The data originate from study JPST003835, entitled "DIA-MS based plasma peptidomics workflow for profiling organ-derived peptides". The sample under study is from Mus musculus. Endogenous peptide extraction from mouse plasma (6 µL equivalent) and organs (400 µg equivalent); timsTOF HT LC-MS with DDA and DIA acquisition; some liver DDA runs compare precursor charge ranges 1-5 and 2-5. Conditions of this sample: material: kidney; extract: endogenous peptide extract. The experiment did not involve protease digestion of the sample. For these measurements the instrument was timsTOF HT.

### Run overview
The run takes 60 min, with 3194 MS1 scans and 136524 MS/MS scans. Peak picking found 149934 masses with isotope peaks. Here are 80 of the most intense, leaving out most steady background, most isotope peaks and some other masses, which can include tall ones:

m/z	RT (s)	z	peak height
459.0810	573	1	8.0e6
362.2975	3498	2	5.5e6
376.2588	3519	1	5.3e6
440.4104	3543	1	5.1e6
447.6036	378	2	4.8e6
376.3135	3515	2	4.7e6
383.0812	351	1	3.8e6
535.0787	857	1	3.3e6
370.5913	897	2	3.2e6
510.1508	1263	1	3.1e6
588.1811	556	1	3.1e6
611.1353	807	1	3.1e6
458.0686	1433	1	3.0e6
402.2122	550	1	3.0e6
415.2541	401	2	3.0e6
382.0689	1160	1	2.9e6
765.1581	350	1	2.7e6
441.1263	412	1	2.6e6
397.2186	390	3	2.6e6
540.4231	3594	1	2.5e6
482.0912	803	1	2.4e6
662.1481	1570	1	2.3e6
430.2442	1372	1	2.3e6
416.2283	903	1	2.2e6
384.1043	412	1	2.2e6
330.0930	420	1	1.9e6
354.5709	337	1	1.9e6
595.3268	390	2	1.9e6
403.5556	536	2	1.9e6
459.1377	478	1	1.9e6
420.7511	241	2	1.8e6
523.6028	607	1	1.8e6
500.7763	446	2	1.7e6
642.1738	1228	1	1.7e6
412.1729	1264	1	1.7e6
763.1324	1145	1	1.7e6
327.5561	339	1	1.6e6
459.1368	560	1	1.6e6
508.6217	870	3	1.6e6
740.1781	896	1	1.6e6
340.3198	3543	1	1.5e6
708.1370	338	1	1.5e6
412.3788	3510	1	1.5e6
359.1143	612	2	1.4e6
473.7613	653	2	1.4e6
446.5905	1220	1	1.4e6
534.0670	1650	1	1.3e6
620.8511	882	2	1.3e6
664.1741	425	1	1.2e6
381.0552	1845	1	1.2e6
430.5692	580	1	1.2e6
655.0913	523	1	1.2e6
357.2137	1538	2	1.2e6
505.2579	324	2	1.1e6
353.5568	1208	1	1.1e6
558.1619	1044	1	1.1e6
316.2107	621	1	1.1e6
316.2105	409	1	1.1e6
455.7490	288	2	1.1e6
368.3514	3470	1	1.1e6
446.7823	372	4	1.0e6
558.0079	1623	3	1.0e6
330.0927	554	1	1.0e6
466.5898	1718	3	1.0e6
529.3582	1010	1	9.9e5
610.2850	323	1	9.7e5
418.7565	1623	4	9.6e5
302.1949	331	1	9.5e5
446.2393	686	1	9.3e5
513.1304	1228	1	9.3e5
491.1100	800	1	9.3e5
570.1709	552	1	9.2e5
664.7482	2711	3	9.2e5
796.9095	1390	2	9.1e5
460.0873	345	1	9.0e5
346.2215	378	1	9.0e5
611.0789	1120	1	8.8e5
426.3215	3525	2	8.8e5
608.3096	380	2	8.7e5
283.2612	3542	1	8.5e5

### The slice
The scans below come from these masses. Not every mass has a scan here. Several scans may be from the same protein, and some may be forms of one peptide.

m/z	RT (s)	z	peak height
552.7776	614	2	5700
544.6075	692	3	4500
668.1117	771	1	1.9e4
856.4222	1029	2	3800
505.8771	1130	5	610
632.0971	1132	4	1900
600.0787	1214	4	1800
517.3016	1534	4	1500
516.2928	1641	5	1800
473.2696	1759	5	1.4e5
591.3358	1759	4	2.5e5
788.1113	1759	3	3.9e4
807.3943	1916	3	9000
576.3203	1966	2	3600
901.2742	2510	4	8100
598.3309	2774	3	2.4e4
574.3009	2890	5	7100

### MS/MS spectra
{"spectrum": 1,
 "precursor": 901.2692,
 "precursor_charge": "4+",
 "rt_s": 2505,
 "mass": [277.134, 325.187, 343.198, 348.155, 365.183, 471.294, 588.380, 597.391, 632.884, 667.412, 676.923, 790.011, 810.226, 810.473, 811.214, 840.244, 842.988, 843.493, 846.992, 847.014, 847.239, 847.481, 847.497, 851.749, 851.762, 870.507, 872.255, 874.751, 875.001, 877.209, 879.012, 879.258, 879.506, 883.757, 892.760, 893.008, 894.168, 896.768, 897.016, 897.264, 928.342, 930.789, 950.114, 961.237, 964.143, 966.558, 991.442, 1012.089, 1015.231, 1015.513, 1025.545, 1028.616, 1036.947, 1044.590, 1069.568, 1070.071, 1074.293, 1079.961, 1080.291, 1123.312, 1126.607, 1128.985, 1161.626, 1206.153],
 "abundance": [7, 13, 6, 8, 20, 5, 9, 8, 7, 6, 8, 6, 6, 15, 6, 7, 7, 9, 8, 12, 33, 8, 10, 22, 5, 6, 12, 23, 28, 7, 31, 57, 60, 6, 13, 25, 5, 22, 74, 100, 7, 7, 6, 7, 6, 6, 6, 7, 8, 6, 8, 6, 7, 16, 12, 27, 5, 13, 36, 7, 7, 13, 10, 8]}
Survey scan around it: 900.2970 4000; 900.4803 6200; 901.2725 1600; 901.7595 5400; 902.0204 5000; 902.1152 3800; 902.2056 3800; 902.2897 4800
Assigned peaks: nothing assigned
Shortlist: not identified

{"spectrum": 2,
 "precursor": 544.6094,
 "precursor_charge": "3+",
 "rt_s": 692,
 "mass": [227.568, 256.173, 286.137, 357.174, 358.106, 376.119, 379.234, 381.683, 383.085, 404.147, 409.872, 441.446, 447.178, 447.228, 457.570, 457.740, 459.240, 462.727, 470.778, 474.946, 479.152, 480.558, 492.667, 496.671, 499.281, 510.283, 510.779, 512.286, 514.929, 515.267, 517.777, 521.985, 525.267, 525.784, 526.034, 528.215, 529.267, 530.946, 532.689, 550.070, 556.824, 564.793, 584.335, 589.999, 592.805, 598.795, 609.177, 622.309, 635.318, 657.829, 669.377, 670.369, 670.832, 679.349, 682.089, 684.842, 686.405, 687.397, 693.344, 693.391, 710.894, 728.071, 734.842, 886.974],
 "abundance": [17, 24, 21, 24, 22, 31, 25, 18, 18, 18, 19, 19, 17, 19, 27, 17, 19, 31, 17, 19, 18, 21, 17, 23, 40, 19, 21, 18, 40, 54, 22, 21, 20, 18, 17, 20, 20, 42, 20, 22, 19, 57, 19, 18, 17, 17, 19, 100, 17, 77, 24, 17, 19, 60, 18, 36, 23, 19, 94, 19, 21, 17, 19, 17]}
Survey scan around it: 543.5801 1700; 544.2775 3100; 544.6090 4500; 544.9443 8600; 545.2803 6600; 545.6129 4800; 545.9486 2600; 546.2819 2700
Assigned peaks: 256.17 b2; 358.11 int EMD-H2O; 376.12 int EMD; 499.28 b9^2+; 564.79 b10^2+; 622.31 b11^2+; 657.83 b12^2+; 669.38 b6; 684.84 b13-NH3^2+; 693.34 b13^2+
Shortlist: {"RVPQSTKAEMDAAVE": "98%"}

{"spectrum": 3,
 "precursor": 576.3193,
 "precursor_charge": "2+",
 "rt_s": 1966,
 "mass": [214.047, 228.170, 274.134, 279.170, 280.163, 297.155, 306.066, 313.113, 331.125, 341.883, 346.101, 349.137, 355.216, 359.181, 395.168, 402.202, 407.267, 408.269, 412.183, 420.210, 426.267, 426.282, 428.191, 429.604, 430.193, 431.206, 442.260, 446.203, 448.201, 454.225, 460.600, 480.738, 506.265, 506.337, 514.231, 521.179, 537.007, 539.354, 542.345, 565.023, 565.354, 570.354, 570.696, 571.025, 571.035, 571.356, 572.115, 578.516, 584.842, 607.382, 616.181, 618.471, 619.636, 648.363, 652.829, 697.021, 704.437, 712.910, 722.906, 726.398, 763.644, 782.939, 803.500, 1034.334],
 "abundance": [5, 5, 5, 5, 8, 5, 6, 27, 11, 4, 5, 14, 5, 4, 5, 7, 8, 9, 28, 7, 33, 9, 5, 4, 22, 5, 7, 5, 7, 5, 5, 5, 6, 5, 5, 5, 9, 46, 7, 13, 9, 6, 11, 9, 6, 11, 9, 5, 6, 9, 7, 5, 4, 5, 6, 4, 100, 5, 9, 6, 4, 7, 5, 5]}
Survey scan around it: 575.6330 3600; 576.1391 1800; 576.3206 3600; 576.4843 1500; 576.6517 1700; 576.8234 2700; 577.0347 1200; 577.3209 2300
Assigned peaks: 279.17 y2; 331.13 b4-H2O; 349.14 b4; 407.27 y3; 420.21 a5; 430.19 b5-H2O; 448.20 b5; 506.34 y4; 539.35 int PTVKL; 607.38 y5; 704.44 y6; 803.50 y7
Shortlist: {"SSSSVPTVKLF": "99%"}

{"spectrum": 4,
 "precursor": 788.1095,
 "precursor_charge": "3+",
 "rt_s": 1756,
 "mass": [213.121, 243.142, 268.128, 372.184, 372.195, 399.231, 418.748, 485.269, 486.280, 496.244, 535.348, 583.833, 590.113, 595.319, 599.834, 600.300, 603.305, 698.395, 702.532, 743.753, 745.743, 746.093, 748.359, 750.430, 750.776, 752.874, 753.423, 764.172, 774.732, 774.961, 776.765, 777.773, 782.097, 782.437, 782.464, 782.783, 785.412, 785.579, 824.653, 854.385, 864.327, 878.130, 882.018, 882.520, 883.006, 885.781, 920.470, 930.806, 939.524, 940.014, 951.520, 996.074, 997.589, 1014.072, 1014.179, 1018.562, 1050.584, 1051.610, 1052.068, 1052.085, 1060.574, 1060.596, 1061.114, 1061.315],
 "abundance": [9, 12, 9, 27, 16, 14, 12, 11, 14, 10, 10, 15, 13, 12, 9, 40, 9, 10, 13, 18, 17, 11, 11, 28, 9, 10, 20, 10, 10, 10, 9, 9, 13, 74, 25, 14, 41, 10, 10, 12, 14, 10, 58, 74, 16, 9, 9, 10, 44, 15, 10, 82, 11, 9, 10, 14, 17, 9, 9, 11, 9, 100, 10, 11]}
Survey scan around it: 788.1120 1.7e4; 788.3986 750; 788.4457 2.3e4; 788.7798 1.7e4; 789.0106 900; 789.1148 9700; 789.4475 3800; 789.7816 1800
Assigned peaks: 243.14 b2; 372.18 b3; 399.23 int IRE; 418.75 y6^2+; 485.27 b4; 595.32 y4; 600.30 b5; 774.96 y12-H2O^2+; 782.10 precursor-H2O^3+; 782.44 precursor-NH3^3+; 882.02 y14^2+; 882.52 y14^2+ 13C; 939.52 y15^2+; 951.52 y7; 996.07 y16^2+; 1018.56 b17-NH3^2+; 1050.58 y8; 1052.09 y17-NH3^2+; 1060.60 y17^2+
Shortlist: {"NKELDPVQKLFVDKIREYK": "90%"}

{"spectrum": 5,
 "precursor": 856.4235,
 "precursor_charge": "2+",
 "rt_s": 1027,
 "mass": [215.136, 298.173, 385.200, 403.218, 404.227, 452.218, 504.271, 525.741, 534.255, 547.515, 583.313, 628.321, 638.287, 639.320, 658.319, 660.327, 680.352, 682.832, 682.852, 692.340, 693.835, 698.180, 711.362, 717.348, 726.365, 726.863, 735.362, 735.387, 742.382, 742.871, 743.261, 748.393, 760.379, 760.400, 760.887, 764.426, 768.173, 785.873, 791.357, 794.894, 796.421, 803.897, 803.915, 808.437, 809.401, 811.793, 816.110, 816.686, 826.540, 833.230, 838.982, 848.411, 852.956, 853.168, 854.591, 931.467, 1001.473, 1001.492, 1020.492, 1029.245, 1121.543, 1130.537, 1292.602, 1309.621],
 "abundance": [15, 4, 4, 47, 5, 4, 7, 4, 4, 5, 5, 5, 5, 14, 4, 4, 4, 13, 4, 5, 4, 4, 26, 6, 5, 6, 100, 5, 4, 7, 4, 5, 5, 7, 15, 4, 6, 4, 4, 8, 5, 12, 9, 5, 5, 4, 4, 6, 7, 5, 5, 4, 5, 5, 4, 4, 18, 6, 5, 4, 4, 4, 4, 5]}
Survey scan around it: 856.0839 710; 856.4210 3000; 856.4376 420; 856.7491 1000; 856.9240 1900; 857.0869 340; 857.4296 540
Assigned peaks: 215.14 a2; 298.17 int PLS; 403.22 y4; 504.27 y5; 583.31 b5; 692.34 y7; 711.36 b6; 735.36 y14^2+; 760.38 b14^2+; 791.36 y15-NH3^2+; 794.89 b15-H2O^2+; 803.90 b15^2+; 1001.47 y10; 1020.49 b9; 1121.54 b10; 1292.60 b12-NH3; 1309.62 b12
Shortlist: {"LEPDKQPPDTSTPLSS": "99%"}

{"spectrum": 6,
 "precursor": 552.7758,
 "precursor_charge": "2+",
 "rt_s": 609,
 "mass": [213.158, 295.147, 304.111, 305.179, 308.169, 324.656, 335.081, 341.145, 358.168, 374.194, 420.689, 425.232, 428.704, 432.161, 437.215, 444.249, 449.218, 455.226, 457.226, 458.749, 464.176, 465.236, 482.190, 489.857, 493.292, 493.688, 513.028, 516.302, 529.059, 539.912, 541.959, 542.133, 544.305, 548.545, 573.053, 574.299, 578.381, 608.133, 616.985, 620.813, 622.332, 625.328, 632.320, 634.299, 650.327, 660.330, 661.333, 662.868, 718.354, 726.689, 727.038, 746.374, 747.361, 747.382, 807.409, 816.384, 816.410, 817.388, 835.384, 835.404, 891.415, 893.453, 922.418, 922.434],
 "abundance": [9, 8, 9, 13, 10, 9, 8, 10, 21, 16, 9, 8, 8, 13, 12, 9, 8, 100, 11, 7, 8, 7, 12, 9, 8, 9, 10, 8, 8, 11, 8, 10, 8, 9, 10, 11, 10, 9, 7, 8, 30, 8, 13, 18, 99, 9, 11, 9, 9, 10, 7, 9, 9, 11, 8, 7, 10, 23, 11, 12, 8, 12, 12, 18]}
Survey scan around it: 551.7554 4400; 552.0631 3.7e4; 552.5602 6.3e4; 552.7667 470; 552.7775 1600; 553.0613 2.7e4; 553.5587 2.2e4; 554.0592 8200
Assigned peaks: 308.17 b3; 341.15 y4-NH3; 374.19 b7^2+; 437.22 b4; 455.23 y5; 622.33 a6; 632.32 b6-H2O; 650.33 b6; 747.38 b7
Shortlist: {"GLHENVPPAGN": "85%"}

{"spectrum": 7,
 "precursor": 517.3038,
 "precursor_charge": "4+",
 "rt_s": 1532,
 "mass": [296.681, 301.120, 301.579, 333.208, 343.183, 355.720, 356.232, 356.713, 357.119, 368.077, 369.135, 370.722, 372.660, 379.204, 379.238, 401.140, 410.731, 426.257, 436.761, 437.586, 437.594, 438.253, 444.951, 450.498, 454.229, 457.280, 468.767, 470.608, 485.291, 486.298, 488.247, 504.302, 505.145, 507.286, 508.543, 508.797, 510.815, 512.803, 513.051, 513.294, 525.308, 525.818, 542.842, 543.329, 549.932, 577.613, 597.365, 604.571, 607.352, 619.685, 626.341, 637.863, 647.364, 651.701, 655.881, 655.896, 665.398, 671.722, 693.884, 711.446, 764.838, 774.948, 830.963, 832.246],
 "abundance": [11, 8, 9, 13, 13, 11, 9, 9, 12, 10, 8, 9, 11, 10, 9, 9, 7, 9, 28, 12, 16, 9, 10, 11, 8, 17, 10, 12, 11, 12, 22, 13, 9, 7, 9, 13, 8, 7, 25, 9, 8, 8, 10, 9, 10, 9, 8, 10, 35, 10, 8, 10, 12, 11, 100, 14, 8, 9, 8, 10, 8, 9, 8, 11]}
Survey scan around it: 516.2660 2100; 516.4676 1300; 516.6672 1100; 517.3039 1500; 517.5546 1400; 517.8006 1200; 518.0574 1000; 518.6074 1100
Assigned peaks: 356.23 int KNL; 379.24 y6^2+; 436.76 y7^2+; 437.59 y11^3+; 457.28 b4; 486.30 y8^2+; 512.80 precursor-H2O^4+; 513.05 precursor-NH3^4+; 542.84 y9^2+; 607.35 y10^2+; 626.34 b5-NH3; 647.36 y11-NH3^2+; 655.88 y11^2+
Shortlist: {"EAKKWLPELVDRAKNLR": "90%"}

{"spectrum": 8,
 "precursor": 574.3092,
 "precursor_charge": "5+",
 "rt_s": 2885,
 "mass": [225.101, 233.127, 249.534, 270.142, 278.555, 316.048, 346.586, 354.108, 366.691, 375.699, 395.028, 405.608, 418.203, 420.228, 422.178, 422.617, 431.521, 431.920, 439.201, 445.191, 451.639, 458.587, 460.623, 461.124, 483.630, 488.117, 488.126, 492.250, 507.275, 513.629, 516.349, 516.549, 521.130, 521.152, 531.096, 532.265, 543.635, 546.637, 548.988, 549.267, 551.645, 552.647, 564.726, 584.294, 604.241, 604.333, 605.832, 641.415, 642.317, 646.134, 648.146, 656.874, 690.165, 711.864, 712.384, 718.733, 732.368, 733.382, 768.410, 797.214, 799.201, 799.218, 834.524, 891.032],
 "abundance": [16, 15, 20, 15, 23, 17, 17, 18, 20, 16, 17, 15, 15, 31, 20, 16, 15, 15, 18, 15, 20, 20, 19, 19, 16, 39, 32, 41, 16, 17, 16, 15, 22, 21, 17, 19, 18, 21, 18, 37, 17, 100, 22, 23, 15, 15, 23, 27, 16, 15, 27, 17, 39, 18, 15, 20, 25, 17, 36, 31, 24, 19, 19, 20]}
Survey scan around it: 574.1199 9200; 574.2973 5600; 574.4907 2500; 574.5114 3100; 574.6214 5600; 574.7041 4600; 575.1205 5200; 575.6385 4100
Assigned peaks: nothing assigned
Shortlist: unknown

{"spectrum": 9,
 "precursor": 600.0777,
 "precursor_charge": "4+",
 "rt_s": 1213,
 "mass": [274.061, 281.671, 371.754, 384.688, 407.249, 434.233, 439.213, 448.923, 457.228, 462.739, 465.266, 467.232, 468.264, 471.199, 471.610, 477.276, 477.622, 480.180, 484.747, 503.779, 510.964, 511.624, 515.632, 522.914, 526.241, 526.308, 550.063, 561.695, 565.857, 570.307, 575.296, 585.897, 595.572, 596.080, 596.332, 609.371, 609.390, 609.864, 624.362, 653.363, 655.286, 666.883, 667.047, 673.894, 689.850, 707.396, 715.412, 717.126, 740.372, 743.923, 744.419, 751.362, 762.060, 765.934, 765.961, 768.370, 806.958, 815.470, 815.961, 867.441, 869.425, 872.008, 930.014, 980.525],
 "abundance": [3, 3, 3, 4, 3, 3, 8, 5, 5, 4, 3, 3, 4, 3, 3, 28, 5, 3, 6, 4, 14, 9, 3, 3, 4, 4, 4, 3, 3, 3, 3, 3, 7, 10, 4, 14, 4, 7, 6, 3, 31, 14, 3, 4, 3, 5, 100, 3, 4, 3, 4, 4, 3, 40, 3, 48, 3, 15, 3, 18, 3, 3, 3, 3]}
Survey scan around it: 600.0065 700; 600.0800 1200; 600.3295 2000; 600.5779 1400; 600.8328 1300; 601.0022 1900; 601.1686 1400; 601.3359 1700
Assigned peaks: 384.69 b7^2+; 439.21 b4; 477.28 y12^3+; 484.75 b9^2+; 510.96 y13^3+; 526.24 b5; 565.86 y9^2+; 595.57 precursor-H2O^4+; 609.37 y10^2+; 655.29 b6; 666.88 y11^2+; 715.41 y12^2+; 740.37 a7; 765.93 y13^2+; 768.37 b7; 806.96 y14-NH3^2+; 815.47 y14^2+; 867.44 b8; 872.01 y15^2+
Shortlist: {"IHGMSELVTPDSSREKKRTLL": "99%"}

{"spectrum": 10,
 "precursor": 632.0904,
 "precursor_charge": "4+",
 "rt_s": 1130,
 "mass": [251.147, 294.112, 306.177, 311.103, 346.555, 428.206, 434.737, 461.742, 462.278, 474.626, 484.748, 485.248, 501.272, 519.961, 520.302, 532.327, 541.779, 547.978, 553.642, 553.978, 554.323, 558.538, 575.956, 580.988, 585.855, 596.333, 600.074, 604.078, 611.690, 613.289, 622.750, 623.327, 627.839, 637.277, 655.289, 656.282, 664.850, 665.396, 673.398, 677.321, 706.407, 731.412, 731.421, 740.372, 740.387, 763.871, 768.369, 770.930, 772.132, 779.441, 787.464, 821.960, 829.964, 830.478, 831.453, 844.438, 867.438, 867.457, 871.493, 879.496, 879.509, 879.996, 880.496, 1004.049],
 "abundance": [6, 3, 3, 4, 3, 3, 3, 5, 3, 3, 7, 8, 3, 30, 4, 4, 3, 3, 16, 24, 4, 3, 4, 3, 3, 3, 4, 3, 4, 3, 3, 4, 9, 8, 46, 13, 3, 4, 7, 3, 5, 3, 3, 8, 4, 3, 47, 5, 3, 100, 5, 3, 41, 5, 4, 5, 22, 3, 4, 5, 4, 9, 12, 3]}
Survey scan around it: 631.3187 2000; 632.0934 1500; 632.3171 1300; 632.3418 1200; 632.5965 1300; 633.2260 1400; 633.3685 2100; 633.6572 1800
Relative to scan 9, this peptide measures about 128.05 Da heavier. Shared peaks include scan 9's b6, b7, b8 and b9^2+. Shifted by that mass, divided by the ion's charge: that scan's y10^2+ to 673.40 (y11^2+ here), y12^2+ to 779.44 (y13^2+ here), y12^3+ to 519.96 (y13^3+ here), y13^2+ to 829.96 (y14^2+ here), y13^3+ to 553.64 (y14^3+ here).
Assigned peaks: 251.15 b2; 484.75 b9^2+; 485.25 b9^2+ 13C; 519.96 y13^3+; 553.64 y14^3+; 553.98 y14^3+ 13C; 627.84 precursor-NH3^4+; 637.28 b6-H2O; 655.29 b6; 673.40 y11^2+; 740.37 a7; 768.37 b7; 770.93 y13-NH3^2+; 779.44 y13^2+; 829.96 y14^2+; 867.44 b8; 879.50 y15^2+; 880.00 y15^2+ 13C; 880.50 y15^2+ 13C2
Shortlist: {"IHGMSELVTPDSSREKKRTLLQ": "90%"}

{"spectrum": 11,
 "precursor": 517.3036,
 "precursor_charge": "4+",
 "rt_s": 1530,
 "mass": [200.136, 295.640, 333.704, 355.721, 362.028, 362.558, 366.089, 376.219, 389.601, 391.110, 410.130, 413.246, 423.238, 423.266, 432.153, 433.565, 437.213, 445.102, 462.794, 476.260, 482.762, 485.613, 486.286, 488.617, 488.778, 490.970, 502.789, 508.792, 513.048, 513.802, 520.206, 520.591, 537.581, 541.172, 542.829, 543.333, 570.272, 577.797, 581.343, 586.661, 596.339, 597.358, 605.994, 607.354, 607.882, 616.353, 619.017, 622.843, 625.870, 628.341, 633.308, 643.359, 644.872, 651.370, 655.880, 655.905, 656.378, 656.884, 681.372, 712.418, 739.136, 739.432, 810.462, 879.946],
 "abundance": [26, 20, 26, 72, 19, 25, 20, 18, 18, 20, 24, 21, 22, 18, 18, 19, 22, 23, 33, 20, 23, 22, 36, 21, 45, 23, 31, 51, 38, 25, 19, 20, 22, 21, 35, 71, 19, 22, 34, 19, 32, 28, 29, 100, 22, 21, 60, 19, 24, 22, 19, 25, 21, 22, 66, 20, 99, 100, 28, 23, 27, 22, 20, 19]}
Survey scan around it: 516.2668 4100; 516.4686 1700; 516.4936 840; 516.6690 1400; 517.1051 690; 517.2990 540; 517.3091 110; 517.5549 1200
The same precursor as scan 7 and at about the same time. The peaks in common include that scan's y8^2+, y9^2+, y10^2+ and y11^2+.
Assigned peaks: 482.76 b8-H2O^2+; 486.29 y8^2+; 513.05 precursor-NH3^4+; 542.83 y9^2+; 607.35 y10^2+; 643.36 b5; 655.88 y11^2+; 656.38 y11^2+ 13C; 656.88 y11^2+ 13C2; 712.42 y12^2+
Shortlist: {"EAKKWLPELVDRAKNLR": "90%"}

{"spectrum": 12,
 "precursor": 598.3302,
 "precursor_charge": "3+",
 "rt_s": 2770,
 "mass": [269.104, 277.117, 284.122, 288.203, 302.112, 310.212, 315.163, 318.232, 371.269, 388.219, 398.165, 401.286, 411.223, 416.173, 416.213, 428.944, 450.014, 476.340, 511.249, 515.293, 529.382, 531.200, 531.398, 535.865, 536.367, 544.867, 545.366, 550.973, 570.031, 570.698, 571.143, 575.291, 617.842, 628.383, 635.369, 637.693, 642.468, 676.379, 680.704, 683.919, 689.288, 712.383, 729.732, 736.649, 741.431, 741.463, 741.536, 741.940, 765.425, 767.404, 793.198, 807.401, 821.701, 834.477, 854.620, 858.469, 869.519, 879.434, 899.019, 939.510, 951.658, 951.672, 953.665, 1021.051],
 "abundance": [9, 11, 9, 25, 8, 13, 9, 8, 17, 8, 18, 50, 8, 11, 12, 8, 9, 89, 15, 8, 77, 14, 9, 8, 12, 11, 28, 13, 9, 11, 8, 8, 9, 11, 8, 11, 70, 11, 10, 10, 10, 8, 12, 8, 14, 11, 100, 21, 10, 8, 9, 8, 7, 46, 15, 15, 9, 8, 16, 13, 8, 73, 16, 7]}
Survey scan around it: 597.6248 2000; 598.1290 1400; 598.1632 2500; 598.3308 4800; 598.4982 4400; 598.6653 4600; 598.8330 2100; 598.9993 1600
Assigned peaks: 371.27 y6^2+; 529.38 y4; 642.47 y5; 741.54 y6; 767.40 b13^2+; 854.62 y7
Shortlist: {"FCAM(+15.99)ENQVLVIRIKI": "90%"}

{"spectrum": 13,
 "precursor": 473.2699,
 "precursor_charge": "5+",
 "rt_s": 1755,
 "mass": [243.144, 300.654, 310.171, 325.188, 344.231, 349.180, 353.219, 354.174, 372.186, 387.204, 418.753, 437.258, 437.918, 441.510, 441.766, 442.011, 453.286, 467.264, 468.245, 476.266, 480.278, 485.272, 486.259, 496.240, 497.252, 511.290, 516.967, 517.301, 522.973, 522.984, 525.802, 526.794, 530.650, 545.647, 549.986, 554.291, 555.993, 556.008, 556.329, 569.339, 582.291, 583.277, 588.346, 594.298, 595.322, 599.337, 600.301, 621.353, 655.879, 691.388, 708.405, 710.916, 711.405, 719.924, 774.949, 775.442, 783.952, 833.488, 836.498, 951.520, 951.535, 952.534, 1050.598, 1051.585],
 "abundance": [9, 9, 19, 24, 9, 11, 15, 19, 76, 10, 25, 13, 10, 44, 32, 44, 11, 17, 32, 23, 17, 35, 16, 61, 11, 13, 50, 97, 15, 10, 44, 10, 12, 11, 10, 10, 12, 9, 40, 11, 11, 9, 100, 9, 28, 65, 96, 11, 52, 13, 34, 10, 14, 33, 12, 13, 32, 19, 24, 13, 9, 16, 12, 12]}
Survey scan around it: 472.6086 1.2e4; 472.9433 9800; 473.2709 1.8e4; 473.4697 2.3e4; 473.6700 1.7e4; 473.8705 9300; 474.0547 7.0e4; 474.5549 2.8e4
The same neutral mass as scan 4, at another charge and at about the same time. The peaks in common include scan 4's b2, b3, b4, b5, y4, y6^2+, y7 and y8.
Assigned peaks: 243.14 b2; 300.65 b5^2+; 310.17 y2; 325.19 int PVQ; 349.18 b6^2+; 354.17 b3-H2O; 372.19 b3; 418.75 y6^2+; 453.29 int PVQK; 467.26 b4-H2O; 468.25 b4-NH3; 476.27 y7^2+; 480.28 y11^3+; 485.27 b4; 486.26 int KELD; 522.97 y12^3+; 525.80 y8^2+; 526.79 b9^2+; 555.99 y13^3+; 582.29 b5-H2O; 583.28 b5-NH3; 588.35 y14^3+; 595.32 y4; 599.34 y9^2+; 600.30 b5; 655.88 y10^2+; 691.39 y5-NH3; 708.41 y5; 710.92 y11-H2O^2+; 711.41 y11-NH3^2+; 719.92 y11^2+; 774.95 y12-H2O^2+; 775.44 y12-NH3^2+; 783.95 y12^2+; 833.49 y13^2+; 836.50 y6; 951.52 y7; 1050.60 y8; 1051.59 y17-H2O^2+
Shortlist: {"NKELDPVQKLFVDKIREYK": "99%"}

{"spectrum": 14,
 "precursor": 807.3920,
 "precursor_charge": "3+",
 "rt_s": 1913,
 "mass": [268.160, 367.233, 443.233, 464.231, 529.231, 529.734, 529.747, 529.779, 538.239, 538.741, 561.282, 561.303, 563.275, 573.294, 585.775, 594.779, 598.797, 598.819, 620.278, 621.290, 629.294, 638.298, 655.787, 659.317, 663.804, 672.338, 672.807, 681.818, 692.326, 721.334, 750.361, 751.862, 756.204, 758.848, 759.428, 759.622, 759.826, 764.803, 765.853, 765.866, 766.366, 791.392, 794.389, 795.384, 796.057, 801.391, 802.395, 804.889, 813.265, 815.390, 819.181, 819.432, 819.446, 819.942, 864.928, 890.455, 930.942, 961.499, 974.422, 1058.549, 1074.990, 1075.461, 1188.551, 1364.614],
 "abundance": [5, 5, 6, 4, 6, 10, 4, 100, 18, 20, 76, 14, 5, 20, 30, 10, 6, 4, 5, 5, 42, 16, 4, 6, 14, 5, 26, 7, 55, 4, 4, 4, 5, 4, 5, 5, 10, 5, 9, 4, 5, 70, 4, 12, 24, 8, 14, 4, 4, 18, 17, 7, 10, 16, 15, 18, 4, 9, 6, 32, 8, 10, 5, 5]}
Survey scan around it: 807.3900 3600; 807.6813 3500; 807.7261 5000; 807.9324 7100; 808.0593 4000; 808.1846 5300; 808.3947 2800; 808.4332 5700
Assigned peaks: 367.23 int PAVV; 464.23 y4; 529.23 b9-H2O^2+; 529.73 b9-NH3^2+; 529.78 y10^2+; 538.24 b9^2+; 538.74 b9^2+ 13C; 561.28 y5; 573.29 y11^2+; 585.78 b10-H2O^2+; 594.78 b10^2+; 629.29 b11-H2O^2+; 638.30 b11^2+; 659.32 b5; 672.81 b12-H2O^2+; 681.82 b12^2+; 692.33 y6; 721.33 b13-H2O^2+; 765.85 b14^2+; 791.39 y7; 801.39 precursor-H2O^3+; 815.39 b15^2+; 864.93 b16^2+; 890.46 y8; 961.50 y9; 974.42 b8; 1058.55 y10; 1075.46 b9; 1188.55 b10
Shortlist: {"SQWKEEDATLSSPAVVMPTMGR": "99%"}

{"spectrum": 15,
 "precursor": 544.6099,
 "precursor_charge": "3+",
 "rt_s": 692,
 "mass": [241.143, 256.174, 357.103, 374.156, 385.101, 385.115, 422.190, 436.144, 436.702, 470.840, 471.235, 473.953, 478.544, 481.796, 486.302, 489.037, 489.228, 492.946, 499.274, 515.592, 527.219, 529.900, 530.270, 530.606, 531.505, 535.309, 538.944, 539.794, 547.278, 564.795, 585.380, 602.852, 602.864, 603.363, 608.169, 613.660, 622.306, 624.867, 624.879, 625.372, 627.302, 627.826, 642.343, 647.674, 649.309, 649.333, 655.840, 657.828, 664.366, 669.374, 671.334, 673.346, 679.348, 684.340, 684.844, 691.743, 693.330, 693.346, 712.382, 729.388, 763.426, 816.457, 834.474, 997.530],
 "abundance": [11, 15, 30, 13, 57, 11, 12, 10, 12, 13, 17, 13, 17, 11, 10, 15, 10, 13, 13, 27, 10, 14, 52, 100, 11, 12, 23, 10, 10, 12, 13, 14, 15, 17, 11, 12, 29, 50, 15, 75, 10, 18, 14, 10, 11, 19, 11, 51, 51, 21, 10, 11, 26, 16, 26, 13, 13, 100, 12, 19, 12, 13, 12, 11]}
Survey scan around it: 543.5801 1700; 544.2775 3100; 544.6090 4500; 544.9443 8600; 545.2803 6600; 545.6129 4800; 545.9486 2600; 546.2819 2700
Same precursor as scan 2 and at about the same time. The peaks in common include that scan's b2, b6, b9^2+, b10^2+, b11^2+, b12^2+ and b13^2+.
Assigned peaks: 256.17 b2; 499.27 b9^2+; 564.80 b10^2+; 622.31 b11^2+; 649.31 b12-NH3^2+; 657.83 b12^2+; 669.37 b6; 684.34 b13-H2O^2+; 684.84 b13-NH3^2+; 693.35 b13^2+; 997.53 b9
Shortlist: {"RVPQSTKAEMDAAVE": "99%"}

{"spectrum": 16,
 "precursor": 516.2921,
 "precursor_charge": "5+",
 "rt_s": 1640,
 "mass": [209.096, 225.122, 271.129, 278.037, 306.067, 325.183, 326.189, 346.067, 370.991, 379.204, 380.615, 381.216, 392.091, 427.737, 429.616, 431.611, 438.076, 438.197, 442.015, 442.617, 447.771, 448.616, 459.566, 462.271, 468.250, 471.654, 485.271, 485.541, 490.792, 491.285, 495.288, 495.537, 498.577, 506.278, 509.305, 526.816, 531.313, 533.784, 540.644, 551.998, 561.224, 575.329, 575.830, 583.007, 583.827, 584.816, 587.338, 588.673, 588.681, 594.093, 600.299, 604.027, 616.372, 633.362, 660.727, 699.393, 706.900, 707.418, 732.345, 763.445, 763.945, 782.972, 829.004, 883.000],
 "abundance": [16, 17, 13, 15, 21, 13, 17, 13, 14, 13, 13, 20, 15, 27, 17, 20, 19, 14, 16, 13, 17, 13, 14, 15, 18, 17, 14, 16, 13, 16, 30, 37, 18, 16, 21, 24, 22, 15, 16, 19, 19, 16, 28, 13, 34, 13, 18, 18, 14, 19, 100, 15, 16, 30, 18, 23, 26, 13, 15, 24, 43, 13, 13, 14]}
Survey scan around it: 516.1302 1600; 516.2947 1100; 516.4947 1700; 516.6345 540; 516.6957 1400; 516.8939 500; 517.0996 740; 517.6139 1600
Relative to scan 13, the neutral mass is about 215.11 Da heavier. The peaks in common include that scan's b4 and b5. Moved by the same mass, divided by the ion's charge: that scan's y7^2+ to 583.83 (y9^2+ here), y8^2+ to 633.36 (y10^2+ here), y9^2+ to 706.90 (y11^2+ here), y10^2+ to 763.45 (y12^2+ here).
Assigned peaks: 462.27 y7^2+; 468.25 b4-NH3; 485.27 b4; 509.31 y12^3+; 552.00 y13^3+; 583.83 y9^2+; 600.30 b5; 633.36 y10^2+; 706.90 y11^2+; 763.45 y12^2+; 763.95 y12^2+ 13C; 883.00 y14-NH3^2+
Shortlist: {"NKELDPVQKLFVDKIREYKSK": "90%"}

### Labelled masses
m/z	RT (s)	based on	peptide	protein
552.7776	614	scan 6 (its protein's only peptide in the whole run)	GLHENVPPAGN	Anapc13 (rests on one peptide)
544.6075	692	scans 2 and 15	RVPQSTKAEMDAAVE	Aldh6a1
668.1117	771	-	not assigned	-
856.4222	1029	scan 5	LEPDKQPPDTSTPLSS	Dmac2
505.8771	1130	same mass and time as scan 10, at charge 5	IHGMSELVTPDSSREKKRTLLQ	Dmac2
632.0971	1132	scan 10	IHGMSELVTPDSSREKKRTLLQ	Dmac2
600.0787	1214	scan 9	IHGMSELVTPDSSREKKRTLL	Dmac2
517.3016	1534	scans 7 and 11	EAKKWLPELVDRAKNLR	Aldh6a1
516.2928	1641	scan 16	NKELDPVQKLFVDKIREYKSK	Atp5pf
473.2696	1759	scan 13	NKELDPVQKLFVDKIREYK	Atp5pf
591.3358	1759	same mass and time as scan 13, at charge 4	NKELDPVQKLFVDKIREYK	Atp5pf
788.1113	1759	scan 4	NKELDPVQKLFVDKIREYK	Atp5pf
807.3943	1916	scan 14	SQWKEEDATLSSPAVVMPTMGR	Aldh6a1
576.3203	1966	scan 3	SSSSVPTVKLF	Aldh6a1
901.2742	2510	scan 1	not assigned	-
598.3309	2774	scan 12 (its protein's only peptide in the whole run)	FCAM(+15.99)ENQVLVIRIKI	Map2k5 (rests on one peptide)
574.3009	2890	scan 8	not assigned	-

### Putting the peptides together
- Scans 2, 3, 7, 11, 14 and 15: 4 peptides of Methylmalonate-semialdehyde/malonate-semialdehyde dehydrogenase [acylating], mitochondrial (Aldh6a1, Q9EQ20). These scans cover residues 33-43, 70-84, 328-344 and 514-535 of its 535 residues.
- Scans 4, 13 and 16: 2 peptides of ATP synthase peripheral stalk subunit F6, mitochondrial (Atp5pf, P97450). These scans cover residues 33-53 of its 108 residues.
- Scans 5, 9 and 10: 3 peptides of Distal membrane-arm assembly complex protein 2 (Dmac2, Q9D7K5). These scans cover residues 22-43 and 243-258 of its 258 residues.